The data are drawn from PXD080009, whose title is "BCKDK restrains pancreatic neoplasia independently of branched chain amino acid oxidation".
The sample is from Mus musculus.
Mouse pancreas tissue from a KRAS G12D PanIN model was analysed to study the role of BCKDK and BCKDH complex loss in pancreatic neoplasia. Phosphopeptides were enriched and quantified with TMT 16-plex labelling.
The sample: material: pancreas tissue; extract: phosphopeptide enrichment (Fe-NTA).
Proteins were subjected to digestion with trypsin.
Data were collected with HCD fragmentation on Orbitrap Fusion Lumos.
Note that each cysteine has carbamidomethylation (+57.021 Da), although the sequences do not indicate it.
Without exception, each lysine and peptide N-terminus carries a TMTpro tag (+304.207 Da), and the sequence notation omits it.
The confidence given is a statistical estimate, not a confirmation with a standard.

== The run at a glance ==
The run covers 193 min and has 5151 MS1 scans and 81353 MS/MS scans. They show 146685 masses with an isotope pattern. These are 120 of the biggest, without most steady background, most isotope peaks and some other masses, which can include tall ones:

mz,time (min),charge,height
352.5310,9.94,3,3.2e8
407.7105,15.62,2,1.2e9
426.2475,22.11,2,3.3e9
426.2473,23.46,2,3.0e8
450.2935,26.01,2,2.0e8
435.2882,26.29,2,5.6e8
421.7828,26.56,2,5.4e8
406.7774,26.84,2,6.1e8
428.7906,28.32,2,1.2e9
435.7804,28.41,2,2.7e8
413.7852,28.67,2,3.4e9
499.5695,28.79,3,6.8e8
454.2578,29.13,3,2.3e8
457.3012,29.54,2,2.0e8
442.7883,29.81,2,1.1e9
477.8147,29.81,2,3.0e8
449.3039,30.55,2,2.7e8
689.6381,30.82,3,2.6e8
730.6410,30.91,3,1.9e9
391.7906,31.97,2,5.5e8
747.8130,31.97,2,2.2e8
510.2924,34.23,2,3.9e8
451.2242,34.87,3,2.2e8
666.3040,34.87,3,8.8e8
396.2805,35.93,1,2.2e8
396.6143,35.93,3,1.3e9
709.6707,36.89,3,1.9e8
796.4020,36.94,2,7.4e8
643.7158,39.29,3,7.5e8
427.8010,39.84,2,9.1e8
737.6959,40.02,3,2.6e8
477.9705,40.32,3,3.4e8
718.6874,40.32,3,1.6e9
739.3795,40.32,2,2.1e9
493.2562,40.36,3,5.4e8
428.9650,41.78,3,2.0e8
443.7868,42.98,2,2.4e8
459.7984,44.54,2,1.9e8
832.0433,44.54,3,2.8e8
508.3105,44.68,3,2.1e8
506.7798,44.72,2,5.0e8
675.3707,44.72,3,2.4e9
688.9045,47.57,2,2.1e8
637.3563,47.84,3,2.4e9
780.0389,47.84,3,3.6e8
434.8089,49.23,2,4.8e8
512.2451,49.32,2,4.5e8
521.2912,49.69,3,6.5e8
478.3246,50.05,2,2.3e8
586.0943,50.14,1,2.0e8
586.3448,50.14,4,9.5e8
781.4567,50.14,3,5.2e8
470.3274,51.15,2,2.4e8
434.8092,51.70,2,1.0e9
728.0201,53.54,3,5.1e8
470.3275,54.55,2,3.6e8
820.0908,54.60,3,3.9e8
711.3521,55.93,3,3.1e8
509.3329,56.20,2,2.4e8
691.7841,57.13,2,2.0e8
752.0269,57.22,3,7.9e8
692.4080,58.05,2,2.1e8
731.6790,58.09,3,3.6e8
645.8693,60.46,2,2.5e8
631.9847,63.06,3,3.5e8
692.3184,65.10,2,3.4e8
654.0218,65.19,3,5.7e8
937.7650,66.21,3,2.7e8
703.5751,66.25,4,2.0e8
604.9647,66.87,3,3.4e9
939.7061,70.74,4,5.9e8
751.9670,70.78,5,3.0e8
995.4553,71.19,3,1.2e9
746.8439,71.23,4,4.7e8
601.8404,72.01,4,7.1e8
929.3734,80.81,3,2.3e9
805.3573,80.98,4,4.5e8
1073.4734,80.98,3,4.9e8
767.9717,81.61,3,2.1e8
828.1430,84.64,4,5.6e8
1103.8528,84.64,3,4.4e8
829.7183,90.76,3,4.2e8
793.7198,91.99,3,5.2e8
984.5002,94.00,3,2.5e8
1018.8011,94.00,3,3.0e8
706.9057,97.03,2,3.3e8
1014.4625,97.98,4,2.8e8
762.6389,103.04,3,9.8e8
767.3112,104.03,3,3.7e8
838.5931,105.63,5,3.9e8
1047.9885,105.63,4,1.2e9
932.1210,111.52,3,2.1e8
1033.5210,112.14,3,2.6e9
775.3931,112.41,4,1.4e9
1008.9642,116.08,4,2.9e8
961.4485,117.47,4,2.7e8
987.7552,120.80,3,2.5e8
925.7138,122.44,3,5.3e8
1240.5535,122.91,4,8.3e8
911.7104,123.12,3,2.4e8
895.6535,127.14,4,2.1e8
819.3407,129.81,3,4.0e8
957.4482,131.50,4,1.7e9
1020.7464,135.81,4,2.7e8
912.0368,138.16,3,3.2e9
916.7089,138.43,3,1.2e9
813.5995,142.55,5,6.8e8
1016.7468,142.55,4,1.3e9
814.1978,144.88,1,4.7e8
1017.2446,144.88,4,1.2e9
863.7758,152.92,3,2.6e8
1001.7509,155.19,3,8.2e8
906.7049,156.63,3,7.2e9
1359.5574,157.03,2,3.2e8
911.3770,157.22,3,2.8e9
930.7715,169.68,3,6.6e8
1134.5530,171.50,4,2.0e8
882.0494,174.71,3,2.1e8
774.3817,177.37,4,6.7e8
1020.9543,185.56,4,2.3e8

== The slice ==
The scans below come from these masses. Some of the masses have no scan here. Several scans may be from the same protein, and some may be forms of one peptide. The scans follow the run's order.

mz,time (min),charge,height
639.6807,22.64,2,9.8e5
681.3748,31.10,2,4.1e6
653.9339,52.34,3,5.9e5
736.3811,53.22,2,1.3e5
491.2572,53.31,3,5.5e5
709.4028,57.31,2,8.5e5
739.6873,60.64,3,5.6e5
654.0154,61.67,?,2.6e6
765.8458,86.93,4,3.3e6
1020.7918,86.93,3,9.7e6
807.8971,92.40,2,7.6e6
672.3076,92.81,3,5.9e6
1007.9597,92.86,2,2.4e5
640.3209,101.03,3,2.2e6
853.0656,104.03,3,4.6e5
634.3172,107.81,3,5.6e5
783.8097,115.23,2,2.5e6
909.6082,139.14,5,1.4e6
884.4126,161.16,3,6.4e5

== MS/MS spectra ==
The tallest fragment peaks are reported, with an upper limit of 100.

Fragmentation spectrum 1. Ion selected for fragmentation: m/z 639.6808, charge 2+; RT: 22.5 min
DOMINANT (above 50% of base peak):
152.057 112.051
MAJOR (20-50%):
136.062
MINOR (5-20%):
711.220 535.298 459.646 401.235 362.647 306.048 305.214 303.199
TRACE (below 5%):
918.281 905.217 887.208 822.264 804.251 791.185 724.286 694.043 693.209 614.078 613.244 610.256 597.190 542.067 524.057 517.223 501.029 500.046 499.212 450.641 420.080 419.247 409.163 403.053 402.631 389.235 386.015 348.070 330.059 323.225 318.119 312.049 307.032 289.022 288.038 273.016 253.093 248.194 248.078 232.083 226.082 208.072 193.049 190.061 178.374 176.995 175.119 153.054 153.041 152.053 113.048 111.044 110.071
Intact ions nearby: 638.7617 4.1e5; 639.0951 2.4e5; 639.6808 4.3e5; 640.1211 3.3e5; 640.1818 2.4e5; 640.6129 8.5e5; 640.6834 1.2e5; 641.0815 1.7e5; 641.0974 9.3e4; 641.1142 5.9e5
Interpretation: no confident match

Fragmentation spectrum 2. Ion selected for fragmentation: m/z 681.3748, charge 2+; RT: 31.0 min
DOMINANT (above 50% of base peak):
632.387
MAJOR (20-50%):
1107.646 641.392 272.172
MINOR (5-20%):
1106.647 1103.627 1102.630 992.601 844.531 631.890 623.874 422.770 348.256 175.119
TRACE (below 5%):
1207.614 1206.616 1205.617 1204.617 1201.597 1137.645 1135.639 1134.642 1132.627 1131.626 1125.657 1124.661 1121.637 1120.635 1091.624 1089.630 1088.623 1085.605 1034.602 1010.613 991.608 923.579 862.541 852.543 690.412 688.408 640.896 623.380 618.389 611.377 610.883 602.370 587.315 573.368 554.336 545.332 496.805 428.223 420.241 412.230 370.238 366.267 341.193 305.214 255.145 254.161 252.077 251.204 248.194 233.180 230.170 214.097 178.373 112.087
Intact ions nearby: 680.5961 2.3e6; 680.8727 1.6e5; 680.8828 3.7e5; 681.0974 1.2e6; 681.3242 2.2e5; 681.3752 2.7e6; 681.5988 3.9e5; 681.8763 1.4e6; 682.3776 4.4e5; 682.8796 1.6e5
Interpretation: unidentified

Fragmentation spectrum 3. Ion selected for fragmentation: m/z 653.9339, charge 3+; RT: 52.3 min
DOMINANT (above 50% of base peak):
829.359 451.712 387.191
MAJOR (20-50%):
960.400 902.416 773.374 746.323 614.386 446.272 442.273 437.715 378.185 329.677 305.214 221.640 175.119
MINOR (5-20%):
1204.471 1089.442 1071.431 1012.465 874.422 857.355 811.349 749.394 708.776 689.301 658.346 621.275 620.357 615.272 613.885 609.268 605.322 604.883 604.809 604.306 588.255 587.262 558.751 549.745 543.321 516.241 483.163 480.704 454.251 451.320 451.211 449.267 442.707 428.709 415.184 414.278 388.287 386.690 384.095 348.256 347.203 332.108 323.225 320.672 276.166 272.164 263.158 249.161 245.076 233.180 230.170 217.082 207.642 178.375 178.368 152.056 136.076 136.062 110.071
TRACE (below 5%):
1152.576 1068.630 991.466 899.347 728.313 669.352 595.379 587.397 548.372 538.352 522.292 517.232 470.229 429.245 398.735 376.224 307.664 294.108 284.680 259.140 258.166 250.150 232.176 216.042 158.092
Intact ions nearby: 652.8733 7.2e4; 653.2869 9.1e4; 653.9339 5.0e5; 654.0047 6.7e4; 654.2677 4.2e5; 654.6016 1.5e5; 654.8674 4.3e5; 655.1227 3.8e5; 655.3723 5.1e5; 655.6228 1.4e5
Interpretation: HTDDEMT(ph)GY(ph)VATR, almost certain, 99%
Fragment matches: 110.07 imm. H, 136.08 imm. Y, 158.09 y1-NH3, 175.12 y1, 216.04 imm. Y(ph), 217.08 internal TD, 221.64 b1++, 245.08 internal DE, 259.14 y2-NH3, 263.16 b2-H2O++, 272.16 b2++, 276.17 y2, 305.21 tag ion, 320.67 b3-H2O++, 329.68 b3++, 332.11 internal TDD, 347.20 y3, 378.19 b4-H2O++, 387.19 b4++, 414.28 a1, 415.18 y7-H3PO4++, 429.25 y4-NH3, 442.27 b1, 442.71 b5-H2O++, 446.27 y4, 451.71 b5++, 480.70 y8-H3PO4++, 517.23 b6++, 543.32 b2, 558.75 b7-H3PO4++, 587.26 b8-H3PO4++, 621.28 p-H3PO4+++, 658.35 b3, 689.30 y5, 708.78 b9-H3PO4++, 728.31 y6-H2O, 746.32 y6, 773.37 b4, 829.36 y7-H3PO4, 874.42 a5, 902.42 b5, 960.40 y8-H3PO4, 1089.44 y9-H3PO4, 1204.47 y10-H3PO4

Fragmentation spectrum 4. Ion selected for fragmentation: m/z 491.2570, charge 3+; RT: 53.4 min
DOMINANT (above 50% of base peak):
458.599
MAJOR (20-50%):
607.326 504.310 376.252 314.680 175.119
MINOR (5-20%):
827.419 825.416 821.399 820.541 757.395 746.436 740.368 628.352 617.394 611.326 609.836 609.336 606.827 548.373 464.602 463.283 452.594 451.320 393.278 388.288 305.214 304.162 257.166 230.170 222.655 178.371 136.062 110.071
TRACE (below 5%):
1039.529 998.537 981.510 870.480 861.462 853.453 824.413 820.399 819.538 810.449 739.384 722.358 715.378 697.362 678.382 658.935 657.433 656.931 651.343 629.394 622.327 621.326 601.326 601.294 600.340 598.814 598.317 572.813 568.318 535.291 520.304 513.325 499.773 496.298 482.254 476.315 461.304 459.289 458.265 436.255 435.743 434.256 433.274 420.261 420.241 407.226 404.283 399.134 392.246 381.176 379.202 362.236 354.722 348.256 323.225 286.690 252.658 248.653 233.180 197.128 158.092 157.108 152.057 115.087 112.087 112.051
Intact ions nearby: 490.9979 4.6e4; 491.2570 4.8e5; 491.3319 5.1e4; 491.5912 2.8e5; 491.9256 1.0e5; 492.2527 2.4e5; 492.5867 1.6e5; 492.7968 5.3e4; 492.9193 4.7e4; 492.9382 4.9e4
Interpretation: AQIEDS(ph)LRR, almost certain, 99%
Fragment matches: 112.09 imm. R-NH3, 157.11 y1-H2O, 158.09 y1-NH3, 175.12 y1, 222.66 y3++, 257.17 y4-H3PO4++, 305.21 tag ion, 314.68 y5-H3PO4++, 348.26 a1, 376.25 b1, 379.20 y6-H3PO4++, 435.74 y7-H3PO4++, 458.60 p-H3PO4+++, 476.32 a2, 499.77 y8-H3PO4++, 504.31 b2, 513.33 y4-H3PO4, 600.34 b8-H3PO4++, 617.39 b3, 628.35 y5-H3PO4, 746.44 b4, 757.40 y6-H3PO4, 861.46 b5, 870.48 y7-H3PO4, 998.54 y8-H3PO4

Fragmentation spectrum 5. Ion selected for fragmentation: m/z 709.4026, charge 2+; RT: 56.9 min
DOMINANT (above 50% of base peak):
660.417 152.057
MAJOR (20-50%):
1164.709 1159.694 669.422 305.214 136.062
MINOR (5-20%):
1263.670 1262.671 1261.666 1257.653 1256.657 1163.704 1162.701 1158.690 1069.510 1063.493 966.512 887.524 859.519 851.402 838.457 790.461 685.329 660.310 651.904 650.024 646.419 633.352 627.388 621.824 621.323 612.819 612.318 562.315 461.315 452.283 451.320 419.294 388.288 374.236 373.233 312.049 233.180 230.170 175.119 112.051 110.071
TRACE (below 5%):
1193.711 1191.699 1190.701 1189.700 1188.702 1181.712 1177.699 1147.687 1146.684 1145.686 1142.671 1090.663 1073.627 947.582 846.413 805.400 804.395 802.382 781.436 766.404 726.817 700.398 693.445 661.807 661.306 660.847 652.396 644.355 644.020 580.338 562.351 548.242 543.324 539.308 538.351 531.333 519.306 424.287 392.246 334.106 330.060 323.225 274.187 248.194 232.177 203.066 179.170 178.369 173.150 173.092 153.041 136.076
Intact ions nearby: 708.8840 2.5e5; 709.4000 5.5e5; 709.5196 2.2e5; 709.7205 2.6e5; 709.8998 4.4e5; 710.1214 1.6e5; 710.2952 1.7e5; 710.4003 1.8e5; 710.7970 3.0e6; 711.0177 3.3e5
Interpretation: FQGENSK, highly likely, 90%
Fragment matches: 305.21 tag ion, 424.29 a1, 451.32 y1, 452.28 b1, 538.35 y2, 580.34 b2, 652.40 y3, 700.40 p-H2O++, 766.40 b4, 781.44 y4, 838.46 y5, 966.51 y6

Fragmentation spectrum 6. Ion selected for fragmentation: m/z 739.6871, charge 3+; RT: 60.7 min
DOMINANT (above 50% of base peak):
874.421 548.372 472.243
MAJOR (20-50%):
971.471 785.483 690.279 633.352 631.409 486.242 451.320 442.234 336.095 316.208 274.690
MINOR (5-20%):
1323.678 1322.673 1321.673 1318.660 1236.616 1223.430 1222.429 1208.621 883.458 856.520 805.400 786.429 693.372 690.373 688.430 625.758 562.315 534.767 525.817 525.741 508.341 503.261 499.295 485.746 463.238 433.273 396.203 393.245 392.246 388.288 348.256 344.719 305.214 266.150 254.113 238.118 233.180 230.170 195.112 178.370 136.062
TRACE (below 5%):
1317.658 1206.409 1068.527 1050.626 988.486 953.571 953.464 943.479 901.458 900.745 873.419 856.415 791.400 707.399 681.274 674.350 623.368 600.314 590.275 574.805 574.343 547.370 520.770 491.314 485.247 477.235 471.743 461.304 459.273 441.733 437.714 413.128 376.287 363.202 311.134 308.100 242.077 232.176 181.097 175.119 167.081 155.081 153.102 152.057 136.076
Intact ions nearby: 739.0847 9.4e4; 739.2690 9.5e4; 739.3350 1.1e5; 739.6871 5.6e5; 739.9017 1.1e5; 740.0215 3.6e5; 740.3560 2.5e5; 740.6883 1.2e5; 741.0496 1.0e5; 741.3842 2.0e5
Interpretation: QEAGDS(ph)PPPAPGT(ph)PK, almost certain, 99%
Fragment matches: 155.08 internal PG, 195.11 internal PP, 266.15 internal PPA, 274.69 y2++, 305.21 tag ion, 316.21 y3-H3PO4++, 336.10 internal PGT(ph), 344.72 y4-H3PO4++, 363.20 internal PPPA, 393.25 y5-H3PO4++, 433.27 b1, 442.23 y5++, 451.32 y1, 525.82 y8-H3PO4++, 548.37 y2, 562.32 b2, 574.34 y9-H3PO4++, 574.81 y8++, 631.41 y3-H3PO4, 633.35 b3, 688.43 y4-H3PO4, 690.37 b4, 785.48 y5-H3PO4, 805.40 b5, 856.52 y6-H3PO4, 874.42 b6-H3PO4, 883.46 y5, 953.57 y7-H3PO4, 971.47 b7-H3PO4, 1050.63 y8-H3PO4, 1068.53 b8-H3PO4, 1236.62 b10-H3PO4

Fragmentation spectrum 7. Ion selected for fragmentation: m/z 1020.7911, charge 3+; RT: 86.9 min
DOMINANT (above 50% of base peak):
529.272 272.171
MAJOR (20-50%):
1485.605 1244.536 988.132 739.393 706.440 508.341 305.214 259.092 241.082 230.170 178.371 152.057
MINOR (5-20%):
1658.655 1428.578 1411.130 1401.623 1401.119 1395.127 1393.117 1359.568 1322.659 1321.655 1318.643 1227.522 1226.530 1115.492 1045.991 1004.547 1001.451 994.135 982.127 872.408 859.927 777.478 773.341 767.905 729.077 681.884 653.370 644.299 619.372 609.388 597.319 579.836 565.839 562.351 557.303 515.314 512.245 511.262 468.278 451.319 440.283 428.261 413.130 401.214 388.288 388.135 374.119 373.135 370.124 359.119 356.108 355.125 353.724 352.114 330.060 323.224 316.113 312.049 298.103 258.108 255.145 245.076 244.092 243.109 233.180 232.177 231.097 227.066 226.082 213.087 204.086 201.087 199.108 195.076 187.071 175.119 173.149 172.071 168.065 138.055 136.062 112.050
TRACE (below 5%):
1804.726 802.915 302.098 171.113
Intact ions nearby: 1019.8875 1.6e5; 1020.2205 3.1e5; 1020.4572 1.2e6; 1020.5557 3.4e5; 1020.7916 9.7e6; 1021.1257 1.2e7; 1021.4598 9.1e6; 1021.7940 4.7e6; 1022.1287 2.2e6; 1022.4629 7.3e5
Interpretation: YEKEFGDGS(ph)DENEVEDQEPR, almost certain, 99%
Fragment matches: 175.12 y1, 226.08 internal EN-H2O, 227.07 internal DE-H2O, 244.09 internal EN, 245.08 internal DE, 255.15 y2-NH3, 258.11 internal QE, 272.17 y2, 305.21 tag ion, 355.13 internal ENE-H2O, 359.12 internal DEN, 373.14 internal ENE, 401.21 y3, 440.28 a1, 468.28 b1, 511.26 y4-H2O, 512.25 y4-NH3, 515.31 b3++, 529.27 y4, 562.35 internal EK, 579.84 b4++, 597.32 b2, 644.30 y5, 653.37 b5++, 681.88 b6++, 739.39 b7++, 767.91 b8++, 773.34 y6, 859.93 b10-H3PO4++, 872.41 y7, 988.13 p-H3PO4+++, 1001.45 y8, 1045.99 b13-H3PO4++, 1115.49 y9, 1226.53 y10-H2O, 1227.52 y10-NH3, 1244.54 y10, 1359.57 y11, 1428.58 y12-H3PO4, 1485.61 y13-H3PO4, 1804.73 y16-H3PO4

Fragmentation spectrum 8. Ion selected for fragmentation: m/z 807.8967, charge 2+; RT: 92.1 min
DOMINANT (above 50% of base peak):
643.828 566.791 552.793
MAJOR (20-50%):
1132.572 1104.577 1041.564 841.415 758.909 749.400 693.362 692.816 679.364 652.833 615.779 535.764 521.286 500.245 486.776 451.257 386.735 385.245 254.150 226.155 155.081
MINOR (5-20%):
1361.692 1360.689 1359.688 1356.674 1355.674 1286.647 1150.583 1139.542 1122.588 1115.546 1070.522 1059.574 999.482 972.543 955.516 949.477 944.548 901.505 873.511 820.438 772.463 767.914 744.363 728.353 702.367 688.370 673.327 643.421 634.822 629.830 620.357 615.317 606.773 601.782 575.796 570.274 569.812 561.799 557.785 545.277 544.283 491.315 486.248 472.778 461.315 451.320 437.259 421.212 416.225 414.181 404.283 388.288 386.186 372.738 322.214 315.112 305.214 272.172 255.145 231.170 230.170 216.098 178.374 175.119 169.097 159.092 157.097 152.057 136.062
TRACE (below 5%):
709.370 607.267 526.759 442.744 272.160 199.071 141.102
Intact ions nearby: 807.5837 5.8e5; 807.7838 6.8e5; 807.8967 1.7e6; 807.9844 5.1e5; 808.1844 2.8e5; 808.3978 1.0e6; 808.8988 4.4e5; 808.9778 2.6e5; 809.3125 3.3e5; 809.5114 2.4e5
Interpretation: RLS(ph)EEACPGVL, almost certain, 99%
Fragment matches: 231.17 y2, 254.15 internal PGV, 305.21 tag ion, 315.11 internal CPG, 385.25 y4, 414.18 internal CPGV, 451.26 b5-H3PO4++, 461.32 b1, 486.78 b6-H3PO4++, 500.25 b5++, 526.76 b6-H2O++, 535.76 b6++, 545.28 y5, 566.79 b7-H3PO4++, 606.77 b7-H2O++, 607.27 b7-NH3++, 615.32 b8-H3PO4++, 615.78 b7++, 643.42 b3-H3PO4, 643.83 b9-H3PO4++, 692.82 b9++, 693.36 b10-H3PO4++, 758.91 p-H3PO4++, 772.46 b4-H3PO4, 901.51 b5-H3PO4, 972.54 b6-H3PO4, 999.48 b5, 1070.52 b6, 1132.57 b7-H3PO4, 1286.65 b9-H3PO4

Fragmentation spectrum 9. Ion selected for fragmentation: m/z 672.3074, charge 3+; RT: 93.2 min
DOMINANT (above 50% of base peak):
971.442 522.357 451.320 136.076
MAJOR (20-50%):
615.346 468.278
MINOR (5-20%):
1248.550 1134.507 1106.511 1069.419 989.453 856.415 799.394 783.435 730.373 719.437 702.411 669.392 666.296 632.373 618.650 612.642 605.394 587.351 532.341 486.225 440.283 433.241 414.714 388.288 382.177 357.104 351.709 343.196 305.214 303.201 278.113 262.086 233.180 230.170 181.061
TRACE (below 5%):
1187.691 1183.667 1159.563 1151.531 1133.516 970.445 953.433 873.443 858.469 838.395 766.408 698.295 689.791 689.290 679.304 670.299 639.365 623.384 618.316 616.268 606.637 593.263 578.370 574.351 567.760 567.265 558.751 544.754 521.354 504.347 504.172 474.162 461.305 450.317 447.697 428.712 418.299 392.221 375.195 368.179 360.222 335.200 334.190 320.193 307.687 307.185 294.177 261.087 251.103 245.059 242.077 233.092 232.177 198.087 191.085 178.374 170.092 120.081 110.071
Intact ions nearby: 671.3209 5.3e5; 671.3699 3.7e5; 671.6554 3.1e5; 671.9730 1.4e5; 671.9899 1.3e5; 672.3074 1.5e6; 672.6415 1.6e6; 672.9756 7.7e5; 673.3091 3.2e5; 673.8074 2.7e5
Interpretation: YFDS(ph)GDYNM(ox)AK, almost certain, 99%
Fragment matches: 120.08 imm. F, 136.08 imm. Y, 262.09 internal NM(ox), 278.11 internal YN, 303.20 y3-CH4SO++, 305.21 tag ion, 335.20 y3++, 360.22 y4-CH4SO++, 392.22 y4++, 440.28 a1, 451.32 y1, 468.28 b1, 504.35 y2-H2O, 522.36 y2, 587.35 a2, 605.39 y3-CH4SO, 615.35 b2, 669.39 y3, 719.44 y4-CH4SO, 730.37 b3, 766.41 y4-NH3, 783.44 y4, 799.39 b4-H3PO4, 856.42 b5-H3PO4, 971.44 b6-H3PO4, 1069.42 b6, 1134.51 b7-H3PO4, 1248.55 b8-H3PO4

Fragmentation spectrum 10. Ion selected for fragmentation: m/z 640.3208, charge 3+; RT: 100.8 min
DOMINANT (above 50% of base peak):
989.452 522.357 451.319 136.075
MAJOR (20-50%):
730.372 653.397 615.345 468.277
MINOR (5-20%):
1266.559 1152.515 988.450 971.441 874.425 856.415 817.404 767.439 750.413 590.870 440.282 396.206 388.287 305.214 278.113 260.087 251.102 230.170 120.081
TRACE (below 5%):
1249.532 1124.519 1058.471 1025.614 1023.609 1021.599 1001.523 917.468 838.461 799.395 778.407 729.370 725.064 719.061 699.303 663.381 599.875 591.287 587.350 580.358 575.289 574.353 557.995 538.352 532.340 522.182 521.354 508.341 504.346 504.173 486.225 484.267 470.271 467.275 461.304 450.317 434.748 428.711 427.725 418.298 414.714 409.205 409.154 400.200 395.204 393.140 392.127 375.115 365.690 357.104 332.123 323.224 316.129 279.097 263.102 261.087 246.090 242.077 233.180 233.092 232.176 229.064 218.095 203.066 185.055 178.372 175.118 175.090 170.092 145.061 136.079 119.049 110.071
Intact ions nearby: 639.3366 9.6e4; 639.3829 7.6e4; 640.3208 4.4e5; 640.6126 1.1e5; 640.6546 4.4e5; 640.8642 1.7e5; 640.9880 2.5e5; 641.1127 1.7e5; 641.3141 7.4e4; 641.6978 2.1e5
Compared with scan 9, this peptide measures about 95.96 Da lighter. Recurring here: that scan's b1, b2, b3, y1 and y2.
Interpretation: YFDSGDYNMAK, almost certain, 99%
Fragment matches: 120.08 imm. F, 136.08 imm. Y, 145.06 internal SG, 185.06 internal DS-H2O, 203.07 internal DS, 218.10 internal NM-CO, 242.08 internal DSG-H2O, 246.09 internal NM, 251.10 internal DY-CO, 260.09 internal DSG, 263.10 internal FD, 278.11 internal YN, 279.10 internal DY, 305.21 tag ion, 375.12 internal DSGD, 393.14 internal DYN, 409.15 internal YNM, 440.28 a1, 451.32 y1, 468.28 b1, 504.35 y2-H2O, 522.36 y2, 587.35 a2, 615.35 b2, 653.40 y3, 730.37 b3, 750.41 y4-NH3, 767.44 y4, 799.40 b4-H2O, 817.40 b4, 856.42 b5-H2O, 874.43 b5, 971.44 b6-H2O, 989.45 b6, 1124.52 a7, 1152.52 b7, 1249.53 b8-NH3, 1266.56 b8

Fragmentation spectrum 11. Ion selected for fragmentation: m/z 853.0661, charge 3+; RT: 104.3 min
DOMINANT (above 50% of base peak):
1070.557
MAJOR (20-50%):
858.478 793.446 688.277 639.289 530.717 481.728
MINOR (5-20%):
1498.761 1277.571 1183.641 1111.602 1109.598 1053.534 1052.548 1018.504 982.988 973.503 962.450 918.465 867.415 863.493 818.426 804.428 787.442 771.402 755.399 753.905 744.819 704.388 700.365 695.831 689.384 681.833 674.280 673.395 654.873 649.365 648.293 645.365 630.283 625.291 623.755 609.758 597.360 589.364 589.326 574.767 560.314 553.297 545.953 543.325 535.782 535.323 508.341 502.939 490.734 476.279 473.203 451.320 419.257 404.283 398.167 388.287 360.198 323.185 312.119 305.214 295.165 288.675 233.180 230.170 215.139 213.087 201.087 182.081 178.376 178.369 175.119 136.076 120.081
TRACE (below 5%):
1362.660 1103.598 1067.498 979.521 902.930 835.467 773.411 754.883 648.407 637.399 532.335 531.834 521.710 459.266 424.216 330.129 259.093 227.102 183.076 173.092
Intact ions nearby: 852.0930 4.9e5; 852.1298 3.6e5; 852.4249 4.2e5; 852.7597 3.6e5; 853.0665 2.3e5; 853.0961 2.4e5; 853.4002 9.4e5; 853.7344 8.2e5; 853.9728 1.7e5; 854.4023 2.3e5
Interpretation: NGLDGKDS(ph)EEAEEAELY, almost certain, 99%
Fragment matches: 136.08 imm. Y, 182.08 y1, 295.17 y2, 305.21 tag ion, 419.26 b1, 476.28 b2, 589.36 b3, 597.36 b6++, 654.87 b7++, 689.38 b8-H3PO4++, 704.39 b4, 753.91 b9-H3PO4++, 818.43 b10-H3PO4++, 867.42 b10++, 902.93 b11++, 918.47 b12-H3PO4++, 982.99 b13-H3PO4++, 1018.50 b14-H3PO4++, 1067.50 b14++

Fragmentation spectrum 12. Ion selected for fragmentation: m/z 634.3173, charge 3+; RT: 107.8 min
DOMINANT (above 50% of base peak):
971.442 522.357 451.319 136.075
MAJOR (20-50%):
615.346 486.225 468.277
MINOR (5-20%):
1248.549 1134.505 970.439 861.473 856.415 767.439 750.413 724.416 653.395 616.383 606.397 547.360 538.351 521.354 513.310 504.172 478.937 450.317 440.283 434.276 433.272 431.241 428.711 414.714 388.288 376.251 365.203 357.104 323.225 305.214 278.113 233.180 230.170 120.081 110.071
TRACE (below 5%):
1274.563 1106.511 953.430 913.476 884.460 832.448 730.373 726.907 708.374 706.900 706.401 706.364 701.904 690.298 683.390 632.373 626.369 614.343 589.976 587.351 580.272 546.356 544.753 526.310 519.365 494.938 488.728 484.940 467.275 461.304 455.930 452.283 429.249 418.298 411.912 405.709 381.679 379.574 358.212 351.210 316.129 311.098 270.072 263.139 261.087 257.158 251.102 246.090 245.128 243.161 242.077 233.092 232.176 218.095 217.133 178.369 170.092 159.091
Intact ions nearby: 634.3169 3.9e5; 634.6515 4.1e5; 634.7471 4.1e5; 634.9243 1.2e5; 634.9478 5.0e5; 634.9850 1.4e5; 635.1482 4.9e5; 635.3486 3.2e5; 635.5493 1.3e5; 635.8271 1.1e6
Compared with scan 10, the neutral mass is about 18.01 Da lighter. Recurring here: scan 10's b1, b2, b3, y1, y2, y3 and y4. Moved by the same mass: scan 10's b5 to 856.42, b6 to 971.44, b7 to 1134.51, b8 to 1248.55.
Interpretation: YFDS(-h2o)GDYNMAK, highly likely, 85%
Fragment matches: 120.08 imm. F, 136.08 imm. Y, 218.10 internal NM-CO, 242.08 internal DS(-h2o)G, 246.09 internal NM, 278.11 internal YN, 305.21 tag ion, 357.10 internal DS(-h2o)GD, 440.28 a1, 451.32 y1, 468.28 b1, 522.36 y2, 587.35 a2, 615.35 b2, 653.40 y3, 730.37 b3, 750.41 y4-NH3, 767.44 y4, 856.42 b5, 913.48 y5-NH3, 953.43 b6-H2O, 971.44 b6, 1106.51 a7, 1134.51 b7, 1248.55 b8

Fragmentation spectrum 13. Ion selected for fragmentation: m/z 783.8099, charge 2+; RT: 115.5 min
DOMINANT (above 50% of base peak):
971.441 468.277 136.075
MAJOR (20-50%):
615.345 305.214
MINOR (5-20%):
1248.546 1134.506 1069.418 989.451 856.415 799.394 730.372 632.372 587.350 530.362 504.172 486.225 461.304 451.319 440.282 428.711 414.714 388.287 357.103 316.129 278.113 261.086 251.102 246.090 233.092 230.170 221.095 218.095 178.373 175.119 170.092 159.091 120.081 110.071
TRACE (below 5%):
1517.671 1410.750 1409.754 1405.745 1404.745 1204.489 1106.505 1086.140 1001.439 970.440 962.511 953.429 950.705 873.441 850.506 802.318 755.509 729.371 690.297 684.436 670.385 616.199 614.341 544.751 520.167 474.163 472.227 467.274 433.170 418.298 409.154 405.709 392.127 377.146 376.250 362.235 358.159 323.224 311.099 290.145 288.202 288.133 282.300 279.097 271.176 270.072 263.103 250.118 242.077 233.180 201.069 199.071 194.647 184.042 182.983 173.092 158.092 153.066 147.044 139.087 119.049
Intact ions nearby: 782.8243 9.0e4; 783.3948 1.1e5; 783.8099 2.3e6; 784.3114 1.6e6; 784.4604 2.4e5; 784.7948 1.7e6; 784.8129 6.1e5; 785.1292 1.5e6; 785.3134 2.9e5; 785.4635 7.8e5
Against scan 10, this peptide measures about 352.34 Da lighter. Recurring here: scan 10's b1, b2 and b3.
Interpretation: YFDS(ph)GDYNMA, almost certain, 99%
Fragment matches: 120.08 imm. F, 136.08 imm. Y, 218.10 internal NM-CO, 221.10 y2, 246.09 internal NM, 250.12 internal YN-CO, 251.10 internal DY-CO, 263.10 internal FD, 278.11 internal YN, 279.10 internal DY, 305.21 tag ion, 409.15 internal YNM, 440.28 a1, 468.28 b1, 587.35 a2, 615.35 b2, 730.37 b3, 799.39 b4-H3PO4, 856.42 b5-H3PO4, 971.44 b6-H3PO4, 1069.42 b6, 1134.51 b7-H3PO4, 1248.55 b8-H3PO4

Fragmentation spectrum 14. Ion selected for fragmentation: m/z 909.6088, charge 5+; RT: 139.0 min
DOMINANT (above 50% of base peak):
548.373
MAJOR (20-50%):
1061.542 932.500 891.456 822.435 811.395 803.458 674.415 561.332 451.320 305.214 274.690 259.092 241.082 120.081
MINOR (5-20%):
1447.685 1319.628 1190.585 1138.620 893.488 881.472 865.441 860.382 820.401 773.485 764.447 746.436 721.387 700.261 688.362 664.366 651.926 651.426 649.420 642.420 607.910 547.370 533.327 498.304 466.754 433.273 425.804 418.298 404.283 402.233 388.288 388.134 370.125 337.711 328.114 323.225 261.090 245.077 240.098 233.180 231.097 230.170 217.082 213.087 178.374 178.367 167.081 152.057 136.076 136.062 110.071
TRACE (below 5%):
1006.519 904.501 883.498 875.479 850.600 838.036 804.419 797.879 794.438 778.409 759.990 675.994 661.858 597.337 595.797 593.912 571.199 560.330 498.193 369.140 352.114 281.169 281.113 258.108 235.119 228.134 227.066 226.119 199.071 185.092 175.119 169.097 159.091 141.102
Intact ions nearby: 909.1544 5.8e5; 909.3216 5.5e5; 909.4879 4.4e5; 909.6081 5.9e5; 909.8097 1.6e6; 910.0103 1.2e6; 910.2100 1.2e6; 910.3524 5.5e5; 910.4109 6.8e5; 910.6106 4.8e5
Interpretation: QQLEEEEEQFS(ph)GVQMDENVLNANSEEEMEDTPK, about even, 45%; alternatively QQLEEEEEQFSGVQMDENVLNANS(ph)EEEMEDTPK, about even, 40%
The fragments leave the site open.
Fragment matches for the first candidate: 120.08 imm. F, 199.07 internal SE-H2O, 217.08 internal SE, 227.07 internal DE-H2O, 228.13 internal VQ, 231.10 internal EE-CO, 240.10 internal EQ-H2O, 241.08 internal EE-H2O, 245.08 internal DE, 258.11 internal EQ, 259.09 internal EE, 261.09 internal EM, 274.69 y2++, 305.21 tag ion, 370.13 internal EEE-H2O, 388.13 internal EEE, 433.27 b1, 451.32 y1, 548.37 y2, 561.33 b2, 649.42 y3, 674.42 b3, 746.44 y4-H2O, 764.45 y4, 803.46 b4, 875.48 y5-H2O, 893.49 y5, 904.50 a5, 932.50 b5, 1006.52 y6-H2O, 1061.54 b6, 1190.59 b7, 1319.63 b8, 1447.69 b9

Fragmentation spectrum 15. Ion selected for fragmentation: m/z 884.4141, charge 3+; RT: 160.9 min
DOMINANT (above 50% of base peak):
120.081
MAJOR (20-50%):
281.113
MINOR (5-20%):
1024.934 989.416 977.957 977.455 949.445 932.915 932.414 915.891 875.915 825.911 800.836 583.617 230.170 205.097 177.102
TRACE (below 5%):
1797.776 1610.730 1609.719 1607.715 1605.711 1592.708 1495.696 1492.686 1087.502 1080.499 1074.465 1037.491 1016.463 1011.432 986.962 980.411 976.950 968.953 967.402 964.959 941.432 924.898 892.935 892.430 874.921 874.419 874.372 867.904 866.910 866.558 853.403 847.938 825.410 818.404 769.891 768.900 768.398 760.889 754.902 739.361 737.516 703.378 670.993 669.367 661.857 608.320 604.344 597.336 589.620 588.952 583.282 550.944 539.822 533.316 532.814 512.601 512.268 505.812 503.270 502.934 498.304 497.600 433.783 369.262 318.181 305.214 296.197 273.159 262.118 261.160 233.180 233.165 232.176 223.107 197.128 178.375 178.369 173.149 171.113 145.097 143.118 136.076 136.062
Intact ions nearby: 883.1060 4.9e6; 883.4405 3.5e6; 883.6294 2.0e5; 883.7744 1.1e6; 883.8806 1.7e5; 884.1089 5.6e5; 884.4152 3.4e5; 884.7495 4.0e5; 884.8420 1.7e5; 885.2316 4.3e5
Interpretation: TSDMGGYATCHDFTEAVITALS, almost certain, 99%
Fragment matches: 120.08 imm. F, 136.08 imm. Y, 305.21 tag ion, 608.32 b3, 739.36 b4, 800.84 b12++, 825.41 a6, 853.40 b6, 874.37 b13++, 915.89 b14-H2O++, 924.90 b14++, 980.41 b15-H2O++, 989.42 b15++, 1016.46 b7, 1024.93 b16++, 1074.47 b17++, 1087.50 b8

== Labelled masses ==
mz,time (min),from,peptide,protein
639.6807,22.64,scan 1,unassigned,-
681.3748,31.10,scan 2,unassigned,-
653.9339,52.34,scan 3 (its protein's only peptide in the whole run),HTDDEMT(ph)GY(ph)VATR,Mapk14 (rests on one peptide)
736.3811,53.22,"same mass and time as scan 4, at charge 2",AQIEDS(ph)LRR,Ccdc124
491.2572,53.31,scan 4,AQIEDS(ph)LRR,Ccdc124
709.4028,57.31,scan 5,FQGENSK,Ccdc124
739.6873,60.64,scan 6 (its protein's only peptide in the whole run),QEAGDS(ph)PPPAPGT(ph)PK,Taf6 (rests on one peptide)
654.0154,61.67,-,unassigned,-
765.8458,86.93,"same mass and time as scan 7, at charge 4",YEKEFGDGS(ph)DENEVEDQEPR,Dnajc21
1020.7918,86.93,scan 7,YEKEFGDGS(ph)DENEVEDQEPR,Dnajc21
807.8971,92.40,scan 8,RLS(ph)EEACPGVL,Akap1
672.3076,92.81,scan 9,YFDS(ph)GDYNM(ox)AK,Ensa (or a close relative)
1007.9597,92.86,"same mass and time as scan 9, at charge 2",YFDS(ph)GDYNM(ox)AK,Ensa (or a close relative)
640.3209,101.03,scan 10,YFDSGDYNMAK,Ensa (or a close relative)
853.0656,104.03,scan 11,NGLDGKDS(ph)EEAEEAELY,Dnajc21
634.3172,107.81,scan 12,YFDS(-h2o)GDYNMAK,Ensa (or a close relative)
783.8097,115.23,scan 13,YFDS(ph)GDYNMA,Ensa (or a close relative)
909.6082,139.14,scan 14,QQLEEEEEQFS(ph)GVQMDENVLNANSEEEMEDTPK (site uncertain),Dnajc21
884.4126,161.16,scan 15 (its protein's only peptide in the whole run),TSDMGGYATCHDFTEAVITALS,Idh3b (rests on one peptide)

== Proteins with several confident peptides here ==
- Scans 4 and 5: 2 peptides of Coiled-coil domain-containing protein 124 (Ccdc124, Q9D8X2). These scans cover residues 5-11 and 97-105 of its 217 residues.
- Scans 7, 11 and 14: 3 peptides of DnaJ homolog subfamily C member 21 (Dnajc21, E9Q8D0). These scans cover residues 275-311 and 347-379 of its 531 residues.
- Scans 9, 10, 12 and 13: 2 peptides of Alpha-endosulfine (Ensa, P60840). These scans cover residues 64-74 of its 121 residues. Each could also come from a close relative.